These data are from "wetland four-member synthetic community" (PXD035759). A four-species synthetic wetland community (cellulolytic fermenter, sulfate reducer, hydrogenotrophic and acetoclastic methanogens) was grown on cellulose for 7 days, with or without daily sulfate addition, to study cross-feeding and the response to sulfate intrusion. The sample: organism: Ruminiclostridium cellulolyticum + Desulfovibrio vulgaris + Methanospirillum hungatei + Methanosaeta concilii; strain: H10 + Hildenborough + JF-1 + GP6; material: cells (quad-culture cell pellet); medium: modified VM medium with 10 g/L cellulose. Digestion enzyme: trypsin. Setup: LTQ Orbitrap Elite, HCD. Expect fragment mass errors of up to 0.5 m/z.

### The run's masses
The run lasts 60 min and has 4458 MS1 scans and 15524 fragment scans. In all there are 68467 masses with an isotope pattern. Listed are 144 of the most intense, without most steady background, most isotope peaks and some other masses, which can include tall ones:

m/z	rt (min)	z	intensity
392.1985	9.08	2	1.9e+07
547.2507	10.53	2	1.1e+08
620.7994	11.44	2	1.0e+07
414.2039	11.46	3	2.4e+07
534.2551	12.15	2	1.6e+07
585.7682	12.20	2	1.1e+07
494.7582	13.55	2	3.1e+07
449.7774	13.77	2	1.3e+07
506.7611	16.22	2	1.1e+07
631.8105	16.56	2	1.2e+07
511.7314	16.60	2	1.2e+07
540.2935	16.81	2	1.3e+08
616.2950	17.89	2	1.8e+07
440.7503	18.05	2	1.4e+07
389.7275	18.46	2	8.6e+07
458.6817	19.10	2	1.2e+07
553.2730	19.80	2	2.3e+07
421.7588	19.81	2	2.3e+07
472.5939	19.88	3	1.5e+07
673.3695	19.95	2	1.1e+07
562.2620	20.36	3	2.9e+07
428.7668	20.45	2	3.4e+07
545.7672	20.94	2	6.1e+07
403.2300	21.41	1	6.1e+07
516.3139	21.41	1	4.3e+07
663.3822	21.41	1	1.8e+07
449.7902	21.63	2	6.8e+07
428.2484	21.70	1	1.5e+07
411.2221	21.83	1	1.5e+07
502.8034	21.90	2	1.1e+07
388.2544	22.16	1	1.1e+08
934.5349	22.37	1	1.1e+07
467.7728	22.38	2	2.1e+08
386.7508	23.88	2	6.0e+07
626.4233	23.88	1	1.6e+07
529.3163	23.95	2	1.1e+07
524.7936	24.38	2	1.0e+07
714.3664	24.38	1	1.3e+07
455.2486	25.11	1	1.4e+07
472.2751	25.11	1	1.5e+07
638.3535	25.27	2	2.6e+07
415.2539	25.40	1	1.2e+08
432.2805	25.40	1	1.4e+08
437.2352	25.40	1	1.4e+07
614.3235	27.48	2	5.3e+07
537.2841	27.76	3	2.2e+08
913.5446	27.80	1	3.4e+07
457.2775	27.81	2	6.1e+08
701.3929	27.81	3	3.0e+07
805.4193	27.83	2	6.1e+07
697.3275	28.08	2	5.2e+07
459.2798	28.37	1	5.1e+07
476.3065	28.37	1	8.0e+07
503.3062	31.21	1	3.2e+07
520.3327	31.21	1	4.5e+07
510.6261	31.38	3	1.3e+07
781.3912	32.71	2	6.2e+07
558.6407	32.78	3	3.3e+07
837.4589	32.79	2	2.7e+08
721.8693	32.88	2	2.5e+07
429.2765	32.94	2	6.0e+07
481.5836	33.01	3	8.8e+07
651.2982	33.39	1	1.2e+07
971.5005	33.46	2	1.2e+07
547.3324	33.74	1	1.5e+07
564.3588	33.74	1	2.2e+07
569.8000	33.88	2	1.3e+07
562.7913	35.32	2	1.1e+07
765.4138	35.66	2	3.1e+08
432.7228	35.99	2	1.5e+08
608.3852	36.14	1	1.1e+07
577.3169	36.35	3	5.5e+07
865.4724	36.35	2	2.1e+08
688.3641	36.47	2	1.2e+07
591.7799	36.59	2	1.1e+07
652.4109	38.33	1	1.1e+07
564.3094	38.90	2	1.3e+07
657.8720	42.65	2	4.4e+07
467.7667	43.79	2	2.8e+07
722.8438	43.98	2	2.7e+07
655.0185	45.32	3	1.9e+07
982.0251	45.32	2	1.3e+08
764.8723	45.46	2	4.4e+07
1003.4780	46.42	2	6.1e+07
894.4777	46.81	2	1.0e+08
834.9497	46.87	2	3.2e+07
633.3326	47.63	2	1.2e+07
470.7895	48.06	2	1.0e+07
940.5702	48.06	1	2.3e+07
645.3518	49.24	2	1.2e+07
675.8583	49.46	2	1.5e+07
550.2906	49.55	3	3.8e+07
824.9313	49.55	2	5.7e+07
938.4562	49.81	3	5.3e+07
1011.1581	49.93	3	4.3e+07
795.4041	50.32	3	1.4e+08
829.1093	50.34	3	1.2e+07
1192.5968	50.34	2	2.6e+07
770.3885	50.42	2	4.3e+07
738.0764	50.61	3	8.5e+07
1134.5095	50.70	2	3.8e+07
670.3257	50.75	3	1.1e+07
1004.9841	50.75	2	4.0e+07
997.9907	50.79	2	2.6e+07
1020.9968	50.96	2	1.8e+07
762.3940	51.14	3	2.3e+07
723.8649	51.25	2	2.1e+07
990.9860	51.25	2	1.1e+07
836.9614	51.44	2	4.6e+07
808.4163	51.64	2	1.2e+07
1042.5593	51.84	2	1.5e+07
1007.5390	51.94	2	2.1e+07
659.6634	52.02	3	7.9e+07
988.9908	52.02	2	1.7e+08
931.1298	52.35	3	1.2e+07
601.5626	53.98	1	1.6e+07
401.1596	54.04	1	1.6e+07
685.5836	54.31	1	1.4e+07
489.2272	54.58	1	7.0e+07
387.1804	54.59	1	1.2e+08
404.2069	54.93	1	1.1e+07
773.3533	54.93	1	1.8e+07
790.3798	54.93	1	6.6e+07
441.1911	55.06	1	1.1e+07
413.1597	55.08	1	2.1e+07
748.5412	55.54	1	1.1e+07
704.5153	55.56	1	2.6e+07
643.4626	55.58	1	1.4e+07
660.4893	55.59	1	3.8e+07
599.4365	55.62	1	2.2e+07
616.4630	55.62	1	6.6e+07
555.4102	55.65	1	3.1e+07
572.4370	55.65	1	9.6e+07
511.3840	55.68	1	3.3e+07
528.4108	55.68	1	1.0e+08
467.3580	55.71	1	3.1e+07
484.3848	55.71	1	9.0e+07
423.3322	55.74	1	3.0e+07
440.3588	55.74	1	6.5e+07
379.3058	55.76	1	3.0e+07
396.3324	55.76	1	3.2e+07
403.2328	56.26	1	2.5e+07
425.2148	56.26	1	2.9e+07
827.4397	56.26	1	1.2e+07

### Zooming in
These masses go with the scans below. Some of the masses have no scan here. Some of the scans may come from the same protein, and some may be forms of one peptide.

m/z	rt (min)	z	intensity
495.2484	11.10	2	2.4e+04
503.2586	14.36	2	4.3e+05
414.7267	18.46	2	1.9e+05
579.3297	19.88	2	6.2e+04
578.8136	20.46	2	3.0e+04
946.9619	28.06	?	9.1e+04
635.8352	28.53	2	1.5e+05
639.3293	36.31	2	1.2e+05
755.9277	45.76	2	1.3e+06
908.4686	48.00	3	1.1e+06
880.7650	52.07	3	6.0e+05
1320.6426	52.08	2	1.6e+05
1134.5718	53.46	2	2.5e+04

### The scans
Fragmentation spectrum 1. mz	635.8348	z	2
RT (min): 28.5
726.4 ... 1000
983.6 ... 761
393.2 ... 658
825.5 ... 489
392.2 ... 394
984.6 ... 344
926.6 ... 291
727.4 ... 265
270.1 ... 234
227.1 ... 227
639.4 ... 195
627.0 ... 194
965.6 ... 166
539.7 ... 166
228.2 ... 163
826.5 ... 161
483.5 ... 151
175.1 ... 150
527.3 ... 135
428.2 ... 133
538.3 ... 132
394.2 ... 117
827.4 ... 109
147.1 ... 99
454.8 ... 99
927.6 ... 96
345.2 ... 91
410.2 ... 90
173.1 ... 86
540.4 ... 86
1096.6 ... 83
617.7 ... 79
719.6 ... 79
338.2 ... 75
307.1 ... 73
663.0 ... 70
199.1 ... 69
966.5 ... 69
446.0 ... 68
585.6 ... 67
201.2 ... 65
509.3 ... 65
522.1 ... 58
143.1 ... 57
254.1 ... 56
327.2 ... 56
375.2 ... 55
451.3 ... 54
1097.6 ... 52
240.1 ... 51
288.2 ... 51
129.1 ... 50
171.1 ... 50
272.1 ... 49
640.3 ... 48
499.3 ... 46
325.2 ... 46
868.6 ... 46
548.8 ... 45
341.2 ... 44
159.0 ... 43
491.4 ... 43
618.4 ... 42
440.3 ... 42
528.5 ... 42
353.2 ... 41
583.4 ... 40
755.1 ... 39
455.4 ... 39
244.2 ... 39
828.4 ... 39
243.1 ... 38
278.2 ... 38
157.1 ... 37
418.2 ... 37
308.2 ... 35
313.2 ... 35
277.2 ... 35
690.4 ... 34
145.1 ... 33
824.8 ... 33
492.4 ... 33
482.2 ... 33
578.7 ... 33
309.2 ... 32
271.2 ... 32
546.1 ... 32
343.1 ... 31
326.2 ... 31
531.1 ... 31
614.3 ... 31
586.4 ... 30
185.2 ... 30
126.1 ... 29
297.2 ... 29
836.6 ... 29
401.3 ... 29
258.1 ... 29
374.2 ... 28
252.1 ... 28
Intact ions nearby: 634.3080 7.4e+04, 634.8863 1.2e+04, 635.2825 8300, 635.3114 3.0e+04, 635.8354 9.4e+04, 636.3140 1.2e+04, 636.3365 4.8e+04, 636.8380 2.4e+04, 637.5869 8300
Match: SSLGTVSTSLYR
Probability correct: 0.99
Fragment annotation:
y(2) 338.2
y(3) 451.3
y(4) 538.3
y(5) 639.4
y(6) 726.4
y(7) 825.5
y(8) 926.6
y(9) 983.6
y(10) 1096.6
b(3) 288.2
b(4) 345.2
y(8)-H2O^2 454.8
y(9)-H2O 965.6
y(9)-H2O^2 483.5
b(3)-H2O 270.1
b(4)-H2O 327.2
b(5)-H2O 428.2
b(6)-H2O 527.3
b(7)-H2O 614.3
a(2) 147.1
a(5) 418.2
b(2) or y(1) 175.1
precursor-H2O^2 627.0
b(6)-H2O+i 528.5
y(5)+i 640.3
y(6)+i 727.4
y(7)+i 826.5
y(8)+i 927.6
y(9)+i 984.6
y(10)+i 1097.6

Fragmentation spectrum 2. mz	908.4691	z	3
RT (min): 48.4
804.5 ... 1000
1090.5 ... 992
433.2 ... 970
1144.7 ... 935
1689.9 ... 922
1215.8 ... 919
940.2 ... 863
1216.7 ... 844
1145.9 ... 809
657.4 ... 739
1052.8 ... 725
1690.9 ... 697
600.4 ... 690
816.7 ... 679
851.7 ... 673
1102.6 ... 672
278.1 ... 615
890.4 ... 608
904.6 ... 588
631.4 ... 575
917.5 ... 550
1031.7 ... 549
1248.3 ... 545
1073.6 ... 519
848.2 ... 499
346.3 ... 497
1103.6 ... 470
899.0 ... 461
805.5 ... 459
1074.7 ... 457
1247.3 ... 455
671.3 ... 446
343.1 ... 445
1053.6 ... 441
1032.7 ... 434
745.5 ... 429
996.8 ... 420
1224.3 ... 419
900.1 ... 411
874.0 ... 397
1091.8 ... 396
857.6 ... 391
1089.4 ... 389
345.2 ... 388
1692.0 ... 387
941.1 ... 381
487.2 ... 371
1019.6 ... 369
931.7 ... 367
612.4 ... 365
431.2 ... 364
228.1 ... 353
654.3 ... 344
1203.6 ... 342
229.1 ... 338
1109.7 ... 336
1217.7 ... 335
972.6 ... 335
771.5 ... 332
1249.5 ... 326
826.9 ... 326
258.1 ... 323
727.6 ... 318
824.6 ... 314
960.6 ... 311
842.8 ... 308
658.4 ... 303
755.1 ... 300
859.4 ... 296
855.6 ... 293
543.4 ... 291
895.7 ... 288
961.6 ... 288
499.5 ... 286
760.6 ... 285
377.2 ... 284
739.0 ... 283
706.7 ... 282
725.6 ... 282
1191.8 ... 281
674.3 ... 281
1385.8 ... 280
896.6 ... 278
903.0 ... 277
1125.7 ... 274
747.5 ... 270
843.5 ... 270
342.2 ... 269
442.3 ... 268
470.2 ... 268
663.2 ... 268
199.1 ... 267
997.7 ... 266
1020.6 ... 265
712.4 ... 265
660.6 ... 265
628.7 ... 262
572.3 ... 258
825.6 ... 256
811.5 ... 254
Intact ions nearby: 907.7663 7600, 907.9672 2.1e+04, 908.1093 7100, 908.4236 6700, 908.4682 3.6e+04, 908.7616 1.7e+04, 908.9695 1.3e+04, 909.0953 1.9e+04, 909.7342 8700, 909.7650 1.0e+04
Match: none found

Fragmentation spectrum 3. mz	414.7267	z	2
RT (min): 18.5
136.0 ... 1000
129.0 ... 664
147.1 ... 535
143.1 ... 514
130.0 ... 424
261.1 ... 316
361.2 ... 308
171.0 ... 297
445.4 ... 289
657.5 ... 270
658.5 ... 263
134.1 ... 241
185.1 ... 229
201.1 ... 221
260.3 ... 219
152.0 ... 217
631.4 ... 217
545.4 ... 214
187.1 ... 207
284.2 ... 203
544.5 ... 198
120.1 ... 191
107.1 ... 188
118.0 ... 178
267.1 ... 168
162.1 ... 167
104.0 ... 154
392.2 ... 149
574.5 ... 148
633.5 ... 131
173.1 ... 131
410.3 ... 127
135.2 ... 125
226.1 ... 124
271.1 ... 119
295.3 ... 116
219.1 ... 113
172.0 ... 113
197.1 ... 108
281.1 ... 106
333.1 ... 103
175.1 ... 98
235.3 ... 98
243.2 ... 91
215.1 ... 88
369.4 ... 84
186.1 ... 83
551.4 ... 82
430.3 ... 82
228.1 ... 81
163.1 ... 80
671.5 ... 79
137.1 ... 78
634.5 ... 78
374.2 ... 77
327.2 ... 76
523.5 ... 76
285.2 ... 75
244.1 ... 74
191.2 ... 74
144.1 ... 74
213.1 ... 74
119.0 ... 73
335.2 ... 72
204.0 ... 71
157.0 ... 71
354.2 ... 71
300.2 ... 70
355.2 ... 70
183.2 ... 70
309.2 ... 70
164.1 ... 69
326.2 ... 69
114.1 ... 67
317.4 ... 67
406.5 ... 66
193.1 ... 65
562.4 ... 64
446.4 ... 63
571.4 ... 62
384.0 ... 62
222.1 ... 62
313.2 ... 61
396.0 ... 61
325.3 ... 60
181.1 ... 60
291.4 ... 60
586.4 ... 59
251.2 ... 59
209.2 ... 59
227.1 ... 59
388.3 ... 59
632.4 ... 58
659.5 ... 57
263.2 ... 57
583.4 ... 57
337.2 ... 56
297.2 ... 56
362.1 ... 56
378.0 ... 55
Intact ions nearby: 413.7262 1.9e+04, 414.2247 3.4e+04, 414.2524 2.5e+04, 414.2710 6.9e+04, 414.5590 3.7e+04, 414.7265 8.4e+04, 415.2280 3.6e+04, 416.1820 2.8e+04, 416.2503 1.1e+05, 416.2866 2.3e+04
Match: none found

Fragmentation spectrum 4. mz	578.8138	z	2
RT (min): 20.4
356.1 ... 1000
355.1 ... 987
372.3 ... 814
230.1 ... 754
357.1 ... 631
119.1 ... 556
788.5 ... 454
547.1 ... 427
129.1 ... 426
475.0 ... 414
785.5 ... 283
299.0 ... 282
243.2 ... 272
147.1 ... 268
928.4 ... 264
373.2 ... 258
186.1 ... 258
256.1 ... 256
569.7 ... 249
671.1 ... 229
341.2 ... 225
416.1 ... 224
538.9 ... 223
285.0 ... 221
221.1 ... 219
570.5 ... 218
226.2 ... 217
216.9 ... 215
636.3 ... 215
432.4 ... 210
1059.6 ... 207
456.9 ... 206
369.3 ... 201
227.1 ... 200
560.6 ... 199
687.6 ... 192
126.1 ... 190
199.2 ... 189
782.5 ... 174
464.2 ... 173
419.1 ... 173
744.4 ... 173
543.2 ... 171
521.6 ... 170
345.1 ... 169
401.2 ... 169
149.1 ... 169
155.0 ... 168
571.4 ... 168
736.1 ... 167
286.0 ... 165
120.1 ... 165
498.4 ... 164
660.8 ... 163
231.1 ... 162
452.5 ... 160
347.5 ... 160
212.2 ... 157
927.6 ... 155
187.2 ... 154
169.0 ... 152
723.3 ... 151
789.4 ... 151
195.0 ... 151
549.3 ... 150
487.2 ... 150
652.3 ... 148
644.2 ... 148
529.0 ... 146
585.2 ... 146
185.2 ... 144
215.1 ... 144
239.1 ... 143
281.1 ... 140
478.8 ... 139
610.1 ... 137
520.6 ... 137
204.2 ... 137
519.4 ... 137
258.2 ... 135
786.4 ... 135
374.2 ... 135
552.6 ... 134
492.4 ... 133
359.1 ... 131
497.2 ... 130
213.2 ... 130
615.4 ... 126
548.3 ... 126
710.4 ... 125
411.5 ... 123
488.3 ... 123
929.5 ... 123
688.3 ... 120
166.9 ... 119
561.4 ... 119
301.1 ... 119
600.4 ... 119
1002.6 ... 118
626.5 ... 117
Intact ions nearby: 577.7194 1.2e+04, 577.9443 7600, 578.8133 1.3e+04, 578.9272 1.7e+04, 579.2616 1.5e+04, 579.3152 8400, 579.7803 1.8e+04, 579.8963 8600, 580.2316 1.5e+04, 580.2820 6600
Match: PGTITSLDPQK
Probability correct: 0.99
Fragment annotation:
y(1) 147.1
y(3) 372.3
y(4) 487.2
y(5) 600.4
y(7) 788.5
y(9) 1002.6
y(10) 1059.6
b(2) 155.0
b(3) 256.1
b(4) 369.3
b(8) 785.5
y(1)-H2O 129.1
a(4) 341.2
precursor-H2O^2 569.7
y(3)+i 373.2
b(8)+i 786.4
y(7)+i 789.4

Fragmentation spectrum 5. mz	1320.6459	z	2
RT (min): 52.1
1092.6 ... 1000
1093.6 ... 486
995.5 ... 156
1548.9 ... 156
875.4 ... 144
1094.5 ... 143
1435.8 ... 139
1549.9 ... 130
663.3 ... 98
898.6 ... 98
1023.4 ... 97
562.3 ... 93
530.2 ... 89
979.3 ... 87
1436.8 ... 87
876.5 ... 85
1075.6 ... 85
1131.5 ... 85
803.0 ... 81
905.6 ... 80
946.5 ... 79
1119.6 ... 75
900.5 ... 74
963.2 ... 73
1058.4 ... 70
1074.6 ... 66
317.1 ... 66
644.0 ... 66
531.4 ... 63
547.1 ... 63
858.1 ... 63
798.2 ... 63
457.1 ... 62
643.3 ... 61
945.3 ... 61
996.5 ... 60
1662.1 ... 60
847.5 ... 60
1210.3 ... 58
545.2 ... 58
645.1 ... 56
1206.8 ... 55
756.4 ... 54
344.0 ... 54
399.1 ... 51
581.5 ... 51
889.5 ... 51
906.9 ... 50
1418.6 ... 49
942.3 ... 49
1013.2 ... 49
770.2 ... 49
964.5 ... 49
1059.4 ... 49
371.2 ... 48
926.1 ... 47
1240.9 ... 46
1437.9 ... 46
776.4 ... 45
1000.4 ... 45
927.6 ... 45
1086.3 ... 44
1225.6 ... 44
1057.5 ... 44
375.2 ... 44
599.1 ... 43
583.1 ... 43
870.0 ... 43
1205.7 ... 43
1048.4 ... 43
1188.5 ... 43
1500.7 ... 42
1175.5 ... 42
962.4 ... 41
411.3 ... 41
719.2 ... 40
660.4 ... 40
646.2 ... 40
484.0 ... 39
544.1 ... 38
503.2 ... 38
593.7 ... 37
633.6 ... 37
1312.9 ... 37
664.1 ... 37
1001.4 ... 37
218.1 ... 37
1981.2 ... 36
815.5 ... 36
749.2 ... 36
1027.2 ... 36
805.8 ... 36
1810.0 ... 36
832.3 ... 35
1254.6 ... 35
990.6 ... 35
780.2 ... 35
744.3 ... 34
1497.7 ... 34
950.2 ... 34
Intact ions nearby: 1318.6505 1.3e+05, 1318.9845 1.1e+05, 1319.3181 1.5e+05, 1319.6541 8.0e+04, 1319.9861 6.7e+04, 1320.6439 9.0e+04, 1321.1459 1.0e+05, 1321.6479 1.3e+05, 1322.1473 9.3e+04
Match: TNSDENGNFIIDDIPPGFYTIVAK
Probability correct: 0.99
Fragment annotation:
y(2) 218.1
y(3) 317.1
y(8) 898.6
y(9) 995.5
y(14) 1548.9
y(15) 1662.1
y(18)^2 990.6
b(8) 832.3
b(9) 979.3
b(5)-NH3 530.2
b(6)-H2O 643.3
b(8)-NH3 815.5
b(11)-NH3 1188.5
b(13)-NH3 1418.6
b(10)-NH3 or y(10)-NH3 1075.6
y(10) or b(10) 1092.6
y(13) or b(13) 1435.8
y(9)+i 996.5
y(14)+i 1549.9

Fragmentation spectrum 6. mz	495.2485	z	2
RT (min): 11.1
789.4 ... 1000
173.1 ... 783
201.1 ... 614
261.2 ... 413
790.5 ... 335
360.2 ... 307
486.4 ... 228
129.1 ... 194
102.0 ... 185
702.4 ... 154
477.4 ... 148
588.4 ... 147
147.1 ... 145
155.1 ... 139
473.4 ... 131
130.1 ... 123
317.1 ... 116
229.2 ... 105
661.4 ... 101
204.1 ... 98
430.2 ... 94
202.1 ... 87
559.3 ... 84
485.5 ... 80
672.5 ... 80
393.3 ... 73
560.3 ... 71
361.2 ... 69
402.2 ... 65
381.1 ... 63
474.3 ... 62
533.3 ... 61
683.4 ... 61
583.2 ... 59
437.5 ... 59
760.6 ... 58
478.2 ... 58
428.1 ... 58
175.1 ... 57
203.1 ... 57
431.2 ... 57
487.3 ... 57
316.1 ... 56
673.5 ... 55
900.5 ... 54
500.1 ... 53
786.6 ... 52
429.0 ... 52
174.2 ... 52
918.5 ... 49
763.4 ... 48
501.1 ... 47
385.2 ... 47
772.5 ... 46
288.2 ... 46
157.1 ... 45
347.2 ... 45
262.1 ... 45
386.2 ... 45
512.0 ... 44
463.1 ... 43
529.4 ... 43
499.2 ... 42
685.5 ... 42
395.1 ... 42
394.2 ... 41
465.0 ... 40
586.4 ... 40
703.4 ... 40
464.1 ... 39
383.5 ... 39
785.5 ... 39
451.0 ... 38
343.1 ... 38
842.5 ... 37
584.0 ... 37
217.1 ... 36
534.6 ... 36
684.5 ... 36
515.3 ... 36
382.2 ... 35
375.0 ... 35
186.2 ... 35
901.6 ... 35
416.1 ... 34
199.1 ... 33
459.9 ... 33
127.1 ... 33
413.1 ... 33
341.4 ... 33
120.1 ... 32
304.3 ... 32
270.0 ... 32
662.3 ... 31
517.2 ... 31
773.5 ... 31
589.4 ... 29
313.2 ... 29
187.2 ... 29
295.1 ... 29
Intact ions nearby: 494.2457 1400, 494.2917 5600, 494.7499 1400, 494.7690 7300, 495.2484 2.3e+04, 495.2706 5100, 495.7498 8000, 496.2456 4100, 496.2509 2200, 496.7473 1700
Match: AESNDIVGGK
Probability correct: 0.99
Fragment annotation:
y(1) 147.1
y(2) 204.1
y(3) 261.2
y(4) 360.2
y(5) 473.4
y(6) 588.4
y(7) 702.4
y(8) 789.4
y(9) 918.5
b(2) 201.1
b(3) 288.2
b(4) 402.2
b(5) 517.2
y(1)-H2O 129.1
y(2)-H2O 186.2
y(9)-H2O 900.5
b(3)-H2O 270.0
b(4)-NH3 385.2
b(5)-H2O 499.2
a(2) 173.1
precursor-H2O^2 486.4
y(4)+i 361.2
y(6)+i 589.4
y(7)+i 703.4
y(8)+i 790.5
y(9)-H2O+i 901.6

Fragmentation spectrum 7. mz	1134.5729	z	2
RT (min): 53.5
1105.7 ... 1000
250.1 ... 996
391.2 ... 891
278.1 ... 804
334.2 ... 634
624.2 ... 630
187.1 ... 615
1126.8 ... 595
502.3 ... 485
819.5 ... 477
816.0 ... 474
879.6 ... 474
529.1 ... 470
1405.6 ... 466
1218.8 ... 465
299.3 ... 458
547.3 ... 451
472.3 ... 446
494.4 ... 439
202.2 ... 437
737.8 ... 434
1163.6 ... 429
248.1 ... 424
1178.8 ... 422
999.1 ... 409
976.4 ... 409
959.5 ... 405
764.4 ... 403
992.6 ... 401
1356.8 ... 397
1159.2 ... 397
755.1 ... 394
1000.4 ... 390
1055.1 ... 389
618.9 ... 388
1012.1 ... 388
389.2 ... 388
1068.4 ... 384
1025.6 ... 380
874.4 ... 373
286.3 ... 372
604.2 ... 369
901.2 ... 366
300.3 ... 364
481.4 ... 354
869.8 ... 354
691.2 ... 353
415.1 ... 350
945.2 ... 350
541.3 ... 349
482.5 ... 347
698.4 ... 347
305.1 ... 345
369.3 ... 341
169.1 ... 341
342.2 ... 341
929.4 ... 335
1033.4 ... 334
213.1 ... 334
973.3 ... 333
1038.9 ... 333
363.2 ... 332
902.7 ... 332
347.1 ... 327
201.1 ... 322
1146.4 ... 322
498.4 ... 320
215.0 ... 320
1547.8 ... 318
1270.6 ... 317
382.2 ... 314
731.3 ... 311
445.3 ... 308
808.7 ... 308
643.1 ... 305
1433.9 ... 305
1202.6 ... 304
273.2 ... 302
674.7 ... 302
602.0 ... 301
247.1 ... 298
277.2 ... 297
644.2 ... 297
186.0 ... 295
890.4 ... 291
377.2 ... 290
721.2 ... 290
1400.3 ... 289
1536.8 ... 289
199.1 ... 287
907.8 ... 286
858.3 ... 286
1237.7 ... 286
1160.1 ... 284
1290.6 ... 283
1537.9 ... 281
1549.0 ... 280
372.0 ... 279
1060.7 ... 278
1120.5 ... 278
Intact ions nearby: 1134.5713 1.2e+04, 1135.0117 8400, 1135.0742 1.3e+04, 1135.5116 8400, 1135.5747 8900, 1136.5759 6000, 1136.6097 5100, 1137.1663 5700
Match: NYLNSEDTILIIDDFLANGK
Probability correct: 0.99
Fragment annotation:
y(4) 389.2
y(5) 502.3
y(7) 764.4
y(8) 879.6
y(9) 992.6
y(10) 1105.7
y(11) 1218.8
y(14) 1547.8
b(2) 278.1
b(3) 391.2
b(6) 721.2
b(10) 1163.6
a(2) 250.1
a(3) 363.2

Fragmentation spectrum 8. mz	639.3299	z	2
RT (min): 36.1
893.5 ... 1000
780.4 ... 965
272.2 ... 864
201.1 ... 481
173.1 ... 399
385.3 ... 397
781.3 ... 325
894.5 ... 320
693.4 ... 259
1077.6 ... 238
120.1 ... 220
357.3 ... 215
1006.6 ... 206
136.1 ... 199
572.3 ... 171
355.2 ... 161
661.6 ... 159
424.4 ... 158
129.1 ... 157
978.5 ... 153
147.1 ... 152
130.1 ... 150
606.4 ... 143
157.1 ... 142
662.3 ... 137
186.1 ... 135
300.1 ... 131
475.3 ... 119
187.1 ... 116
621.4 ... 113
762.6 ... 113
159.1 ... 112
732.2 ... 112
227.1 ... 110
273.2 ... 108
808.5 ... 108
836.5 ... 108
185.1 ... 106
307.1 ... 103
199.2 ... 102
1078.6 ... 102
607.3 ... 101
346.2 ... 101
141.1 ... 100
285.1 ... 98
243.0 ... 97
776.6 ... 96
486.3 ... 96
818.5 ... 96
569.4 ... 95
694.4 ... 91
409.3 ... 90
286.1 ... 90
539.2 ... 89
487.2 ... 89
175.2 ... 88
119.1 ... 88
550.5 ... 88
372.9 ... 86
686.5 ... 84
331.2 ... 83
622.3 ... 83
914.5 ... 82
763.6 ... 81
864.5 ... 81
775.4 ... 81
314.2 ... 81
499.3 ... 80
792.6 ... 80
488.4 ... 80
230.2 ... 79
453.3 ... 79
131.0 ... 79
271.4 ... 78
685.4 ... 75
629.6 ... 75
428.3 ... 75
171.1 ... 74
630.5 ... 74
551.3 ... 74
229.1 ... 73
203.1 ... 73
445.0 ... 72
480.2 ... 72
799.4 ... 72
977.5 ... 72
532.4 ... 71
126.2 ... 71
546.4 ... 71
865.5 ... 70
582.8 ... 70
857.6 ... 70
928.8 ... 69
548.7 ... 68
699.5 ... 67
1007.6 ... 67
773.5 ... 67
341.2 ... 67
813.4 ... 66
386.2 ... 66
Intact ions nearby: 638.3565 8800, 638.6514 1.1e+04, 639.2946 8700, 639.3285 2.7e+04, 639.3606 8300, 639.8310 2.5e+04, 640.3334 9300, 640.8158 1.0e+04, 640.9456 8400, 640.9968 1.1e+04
Match: SLAIISSMENGR
Probability correct: 0.99
Fragment annotation:
y(1) 175.2
y(3) 346.2
y(4) 475.3
y(5) 606.4
y(6) 693.4
y(7) 780.4
y(8) 893.5
y(9) 1006.6
y(10) 1077.6
b(2) 201.1
b(3) 272.2
b(4) 385.3
b(5)-H2O 480.2
b(9)-H2O 914.5
a(2) 173.1
a(4) 357.3
b(4)+i 386.2
y(6)+i 694.4
y(7)+i 781.3
y(8)+i 894.5
y(9)+i 1007.6
y(10)+i 1078.6

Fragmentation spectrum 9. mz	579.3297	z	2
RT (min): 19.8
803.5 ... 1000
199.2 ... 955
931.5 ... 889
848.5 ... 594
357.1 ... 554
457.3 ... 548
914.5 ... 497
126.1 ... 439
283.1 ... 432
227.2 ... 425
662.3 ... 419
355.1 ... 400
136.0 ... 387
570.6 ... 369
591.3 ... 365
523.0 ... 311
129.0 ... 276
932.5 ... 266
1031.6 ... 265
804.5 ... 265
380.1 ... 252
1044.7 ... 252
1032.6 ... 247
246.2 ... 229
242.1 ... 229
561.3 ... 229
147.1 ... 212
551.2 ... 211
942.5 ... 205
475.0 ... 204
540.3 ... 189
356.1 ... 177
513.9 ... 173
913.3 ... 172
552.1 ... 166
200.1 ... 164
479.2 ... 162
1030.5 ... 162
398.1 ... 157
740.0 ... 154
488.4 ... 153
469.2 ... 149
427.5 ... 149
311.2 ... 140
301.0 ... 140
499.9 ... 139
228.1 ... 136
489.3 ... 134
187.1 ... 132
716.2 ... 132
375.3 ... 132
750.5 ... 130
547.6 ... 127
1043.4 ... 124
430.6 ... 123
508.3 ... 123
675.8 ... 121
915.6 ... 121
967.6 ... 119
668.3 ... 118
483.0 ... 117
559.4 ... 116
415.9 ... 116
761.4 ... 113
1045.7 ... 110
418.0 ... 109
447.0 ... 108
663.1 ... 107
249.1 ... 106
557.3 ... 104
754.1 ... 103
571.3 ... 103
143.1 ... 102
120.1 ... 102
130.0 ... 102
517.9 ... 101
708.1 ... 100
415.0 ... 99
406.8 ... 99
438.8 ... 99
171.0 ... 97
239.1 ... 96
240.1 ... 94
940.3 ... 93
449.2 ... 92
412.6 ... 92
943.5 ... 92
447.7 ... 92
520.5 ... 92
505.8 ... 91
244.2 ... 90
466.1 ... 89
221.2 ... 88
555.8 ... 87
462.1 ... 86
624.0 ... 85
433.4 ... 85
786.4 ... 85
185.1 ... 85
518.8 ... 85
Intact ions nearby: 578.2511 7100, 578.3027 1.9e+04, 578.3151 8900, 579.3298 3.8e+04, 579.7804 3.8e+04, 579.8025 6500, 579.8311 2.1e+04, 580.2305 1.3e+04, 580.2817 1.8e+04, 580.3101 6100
Match: ILQSNNLEVK
Probability correct: 0.99
Fragment annotation:
y(1) 147.1
y(2) 246.2
y(3) 375.3
y(4) 488.4
y(7) 803.5
y(8) 931.5
y(9) 1044.7
y(9)^2 523.0
b(2) 227.2
a(2) 199.2
precursor-H2O^2 570.6
y(7)+i 804.5
y(8)+i 932.5
y(9)+i 1045.7

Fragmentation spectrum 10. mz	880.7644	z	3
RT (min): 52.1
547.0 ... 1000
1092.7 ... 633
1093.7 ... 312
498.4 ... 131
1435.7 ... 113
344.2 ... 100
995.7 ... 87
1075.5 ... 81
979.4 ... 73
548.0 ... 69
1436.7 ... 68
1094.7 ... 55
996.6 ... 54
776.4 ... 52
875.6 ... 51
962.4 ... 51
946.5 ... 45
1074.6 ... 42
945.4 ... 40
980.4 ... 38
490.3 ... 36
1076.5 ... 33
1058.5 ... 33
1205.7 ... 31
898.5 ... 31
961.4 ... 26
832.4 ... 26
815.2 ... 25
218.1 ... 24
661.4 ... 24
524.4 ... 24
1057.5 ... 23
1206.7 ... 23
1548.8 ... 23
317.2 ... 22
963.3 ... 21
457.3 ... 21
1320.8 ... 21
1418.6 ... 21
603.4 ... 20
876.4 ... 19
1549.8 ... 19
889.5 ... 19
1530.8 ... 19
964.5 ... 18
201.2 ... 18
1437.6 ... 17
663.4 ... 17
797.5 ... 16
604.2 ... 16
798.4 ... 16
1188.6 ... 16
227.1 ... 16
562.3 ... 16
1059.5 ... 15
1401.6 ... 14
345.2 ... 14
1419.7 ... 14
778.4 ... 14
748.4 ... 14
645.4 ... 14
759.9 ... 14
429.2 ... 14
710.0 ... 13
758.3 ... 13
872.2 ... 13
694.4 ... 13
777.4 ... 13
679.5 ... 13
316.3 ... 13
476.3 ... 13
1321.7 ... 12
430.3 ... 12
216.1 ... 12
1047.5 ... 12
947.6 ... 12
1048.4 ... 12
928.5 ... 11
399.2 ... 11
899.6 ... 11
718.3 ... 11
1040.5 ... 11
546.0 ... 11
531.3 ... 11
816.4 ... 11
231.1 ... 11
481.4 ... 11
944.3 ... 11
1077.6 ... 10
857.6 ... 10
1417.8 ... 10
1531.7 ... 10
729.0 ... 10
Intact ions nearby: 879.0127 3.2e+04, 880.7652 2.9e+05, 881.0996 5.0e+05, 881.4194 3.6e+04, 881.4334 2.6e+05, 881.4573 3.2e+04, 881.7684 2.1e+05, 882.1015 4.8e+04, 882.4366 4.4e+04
Same neutral mass as scan 5, at another charge and at about the same time. Recurring here: that scan's b(8), b(9), y(2), y(3), y(8) and y(9).
Match: TNSDENGNFIIDDIPPGFYTIVAK
Probability correct: 0.99
Fragment annotation:
y(2) 218.1
y(3) 317.2
y(8) 898.5
y(9) 995.7
y(9)^2 498.4
y(10) 1092.7
b(6) 661.4
b(8) 832.4
b(9) 979.4
b(9)-H2O 961.4
b(10)-NH3 or y(10)-NH3 1075.5
y(13) or b(13) 1435.7
y(8)+i 899.6
b(9)+i 980.4
y(9)+i 996.6
y(10)+i 1093.7

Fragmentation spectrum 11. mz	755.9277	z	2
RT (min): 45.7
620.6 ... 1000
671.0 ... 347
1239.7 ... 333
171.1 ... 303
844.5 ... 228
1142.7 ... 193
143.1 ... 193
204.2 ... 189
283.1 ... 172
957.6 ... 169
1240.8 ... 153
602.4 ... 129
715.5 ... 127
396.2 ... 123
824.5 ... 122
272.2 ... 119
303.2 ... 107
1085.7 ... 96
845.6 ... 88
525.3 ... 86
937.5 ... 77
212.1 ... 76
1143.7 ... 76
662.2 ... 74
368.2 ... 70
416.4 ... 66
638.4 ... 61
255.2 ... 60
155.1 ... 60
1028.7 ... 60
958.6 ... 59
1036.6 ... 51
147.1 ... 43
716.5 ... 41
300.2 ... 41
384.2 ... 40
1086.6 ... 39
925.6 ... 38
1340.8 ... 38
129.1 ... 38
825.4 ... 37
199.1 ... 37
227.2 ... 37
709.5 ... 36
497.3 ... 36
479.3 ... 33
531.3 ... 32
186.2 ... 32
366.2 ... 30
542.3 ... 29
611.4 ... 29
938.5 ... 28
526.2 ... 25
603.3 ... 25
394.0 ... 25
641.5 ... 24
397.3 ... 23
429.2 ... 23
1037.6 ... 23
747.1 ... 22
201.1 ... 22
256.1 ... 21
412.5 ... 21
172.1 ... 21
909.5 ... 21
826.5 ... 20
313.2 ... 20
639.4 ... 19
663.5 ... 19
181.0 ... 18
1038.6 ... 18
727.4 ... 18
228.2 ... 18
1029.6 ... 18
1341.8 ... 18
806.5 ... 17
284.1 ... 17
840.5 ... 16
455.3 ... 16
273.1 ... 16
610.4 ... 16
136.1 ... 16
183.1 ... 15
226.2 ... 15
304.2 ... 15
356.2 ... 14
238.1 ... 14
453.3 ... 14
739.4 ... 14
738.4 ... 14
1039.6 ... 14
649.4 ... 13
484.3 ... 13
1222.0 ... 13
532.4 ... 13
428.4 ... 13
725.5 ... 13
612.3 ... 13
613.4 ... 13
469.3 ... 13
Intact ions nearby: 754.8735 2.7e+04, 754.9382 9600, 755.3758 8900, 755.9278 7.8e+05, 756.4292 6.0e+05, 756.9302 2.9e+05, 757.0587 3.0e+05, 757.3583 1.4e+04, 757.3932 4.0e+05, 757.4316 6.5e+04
Match: AVTPGGAIEIADIVGK
Probability correct: 0.99
Fragment annotation:
y(1) 147.1
y(2) 204.2
y(3) 303.2
y(4) 416.4
y(5) 531.3
y(6) 602.4
y(7) 715.5
y(8) 844.5
y(9) 957.6
y(9)^2 479.3
y(10) 1028.7
y(11) 1085.7
y(12) 1142.7
y(13) 1239.7
y(13)^2 620.6
y(14) 1340.8
y(14)^2 671.0
b(2) 171.1
b(3) 272.2
b(10) 909.5
y(1)-H2O 129.1
y(2)-H2O 186.2
b(3)-NH3 255.2
a(2) 143.1
precursor-H2O^2 747.1
y(5)+i 532.4
y(6)+i 603.3
y(7)+i 716.5
y(8)+i 845.6
y(9)+i 958.6
y(10)+i 1029.6
y(11)+i 1086.6
y(12)+i 1143.7
y(13)+i 1240.8
y(14)+i 1341.8

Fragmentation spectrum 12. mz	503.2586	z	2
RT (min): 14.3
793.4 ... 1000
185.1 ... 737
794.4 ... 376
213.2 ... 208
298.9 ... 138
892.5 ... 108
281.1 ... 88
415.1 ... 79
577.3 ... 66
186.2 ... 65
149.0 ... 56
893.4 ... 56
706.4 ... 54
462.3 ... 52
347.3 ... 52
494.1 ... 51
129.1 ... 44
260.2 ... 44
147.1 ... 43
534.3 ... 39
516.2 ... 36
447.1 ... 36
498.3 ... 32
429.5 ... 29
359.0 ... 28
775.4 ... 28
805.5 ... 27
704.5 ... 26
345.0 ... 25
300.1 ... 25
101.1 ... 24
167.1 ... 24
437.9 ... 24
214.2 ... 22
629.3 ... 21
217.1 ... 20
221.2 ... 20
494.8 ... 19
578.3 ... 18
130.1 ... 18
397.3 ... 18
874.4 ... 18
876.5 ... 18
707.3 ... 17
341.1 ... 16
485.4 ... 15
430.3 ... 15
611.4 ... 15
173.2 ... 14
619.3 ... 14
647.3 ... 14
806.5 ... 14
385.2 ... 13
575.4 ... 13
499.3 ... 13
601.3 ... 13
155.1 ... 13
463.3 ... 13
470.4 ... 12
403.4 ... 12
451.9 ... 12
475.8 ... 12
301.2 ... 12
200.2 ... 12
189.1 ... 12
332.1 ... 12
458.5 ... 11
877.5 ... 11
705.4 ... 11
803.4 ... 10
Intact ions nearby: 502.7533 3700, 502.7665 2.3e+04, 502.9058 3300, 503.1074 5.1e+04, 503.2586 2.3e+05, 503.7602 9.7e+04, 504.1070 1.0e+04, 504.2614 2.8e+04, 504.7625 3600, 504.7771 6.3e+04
Match: LVSEDDSIK
Probability correct: 0.99
Fragment annotation:
y(1) 147.1
y(2) 260.2
y(3) 347.3
y(4) 462.3
y(5) 577.3
y(6) 706.4
y(7) 793.4
y(8) 892.5
b(2) 213.2
y(1)-H2O 129.1
y(7)-H2O 775.4
a(2) 185.1
y(4)+i 463.3
y(5)+i 578.3
y(6)+i 707.3
y(7)+i 794.4
y(8)+i 893.4

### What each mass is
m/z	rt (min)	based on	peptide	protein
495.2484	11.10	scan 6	AESNDIVGGK	Uncharacterized protein (B8I5A4)
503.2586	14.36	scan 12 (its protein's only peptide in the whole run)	LVSEDDSIK	Putative transcriptional regulator, GntR family (B8I7U4) (rests on one peptide)
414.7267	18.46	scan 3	unknown	-
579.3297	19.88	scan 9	ILQSNNLEVK	Uncharacterized protein (B8I5A4)
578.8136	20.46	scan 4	PGTITSLDPQK	Uncharacterized protein (B8I5A4)
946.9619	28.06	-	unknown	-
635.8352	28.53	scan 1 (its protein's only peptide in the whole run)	SSLGTVSTSLYR	Binding-protein-dependent transport systems inner membrane component (B8I8V7) (rests on one peptide)
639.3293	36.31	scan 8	SLAIISSMENGR	xpt
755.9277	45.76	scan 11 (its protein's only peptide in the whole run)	AVTPGGAIEIADIVGK	gltX (rests on one peptide)
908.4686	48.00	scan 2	unknown	-
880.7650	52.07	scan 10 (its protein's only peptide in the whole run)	TNSDENGNFIIDDIPPGFYTIVAK	Carboxypeptidase regulatory-like domain-containing protein (B8I794) (rests on one peptide)
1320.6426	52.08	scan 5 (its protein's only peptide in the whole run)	TNSDENGNFIIDDIPPGFYTIVAK	Carboxypeptidase regulatory-like domain-containing protein (B8I794) (rests on one peptide)
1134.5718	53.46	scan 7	NYLNSEDTILIIDDFLANGK	xpt

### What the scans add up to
- Scans 4, 6 and 9: 3 peptides of Uncharacterized protein (Ccel_0297, B8I5A4). These scans cover residues 114-124, 203-212 and 354-363 of its 475 residues.
- Scans 7 and 8: 2 peptides of Xanthine phosphoribosyltransferase (xpt, B8I1G1). These scans cover residues 112-131 and 174-185 of its 190 residues.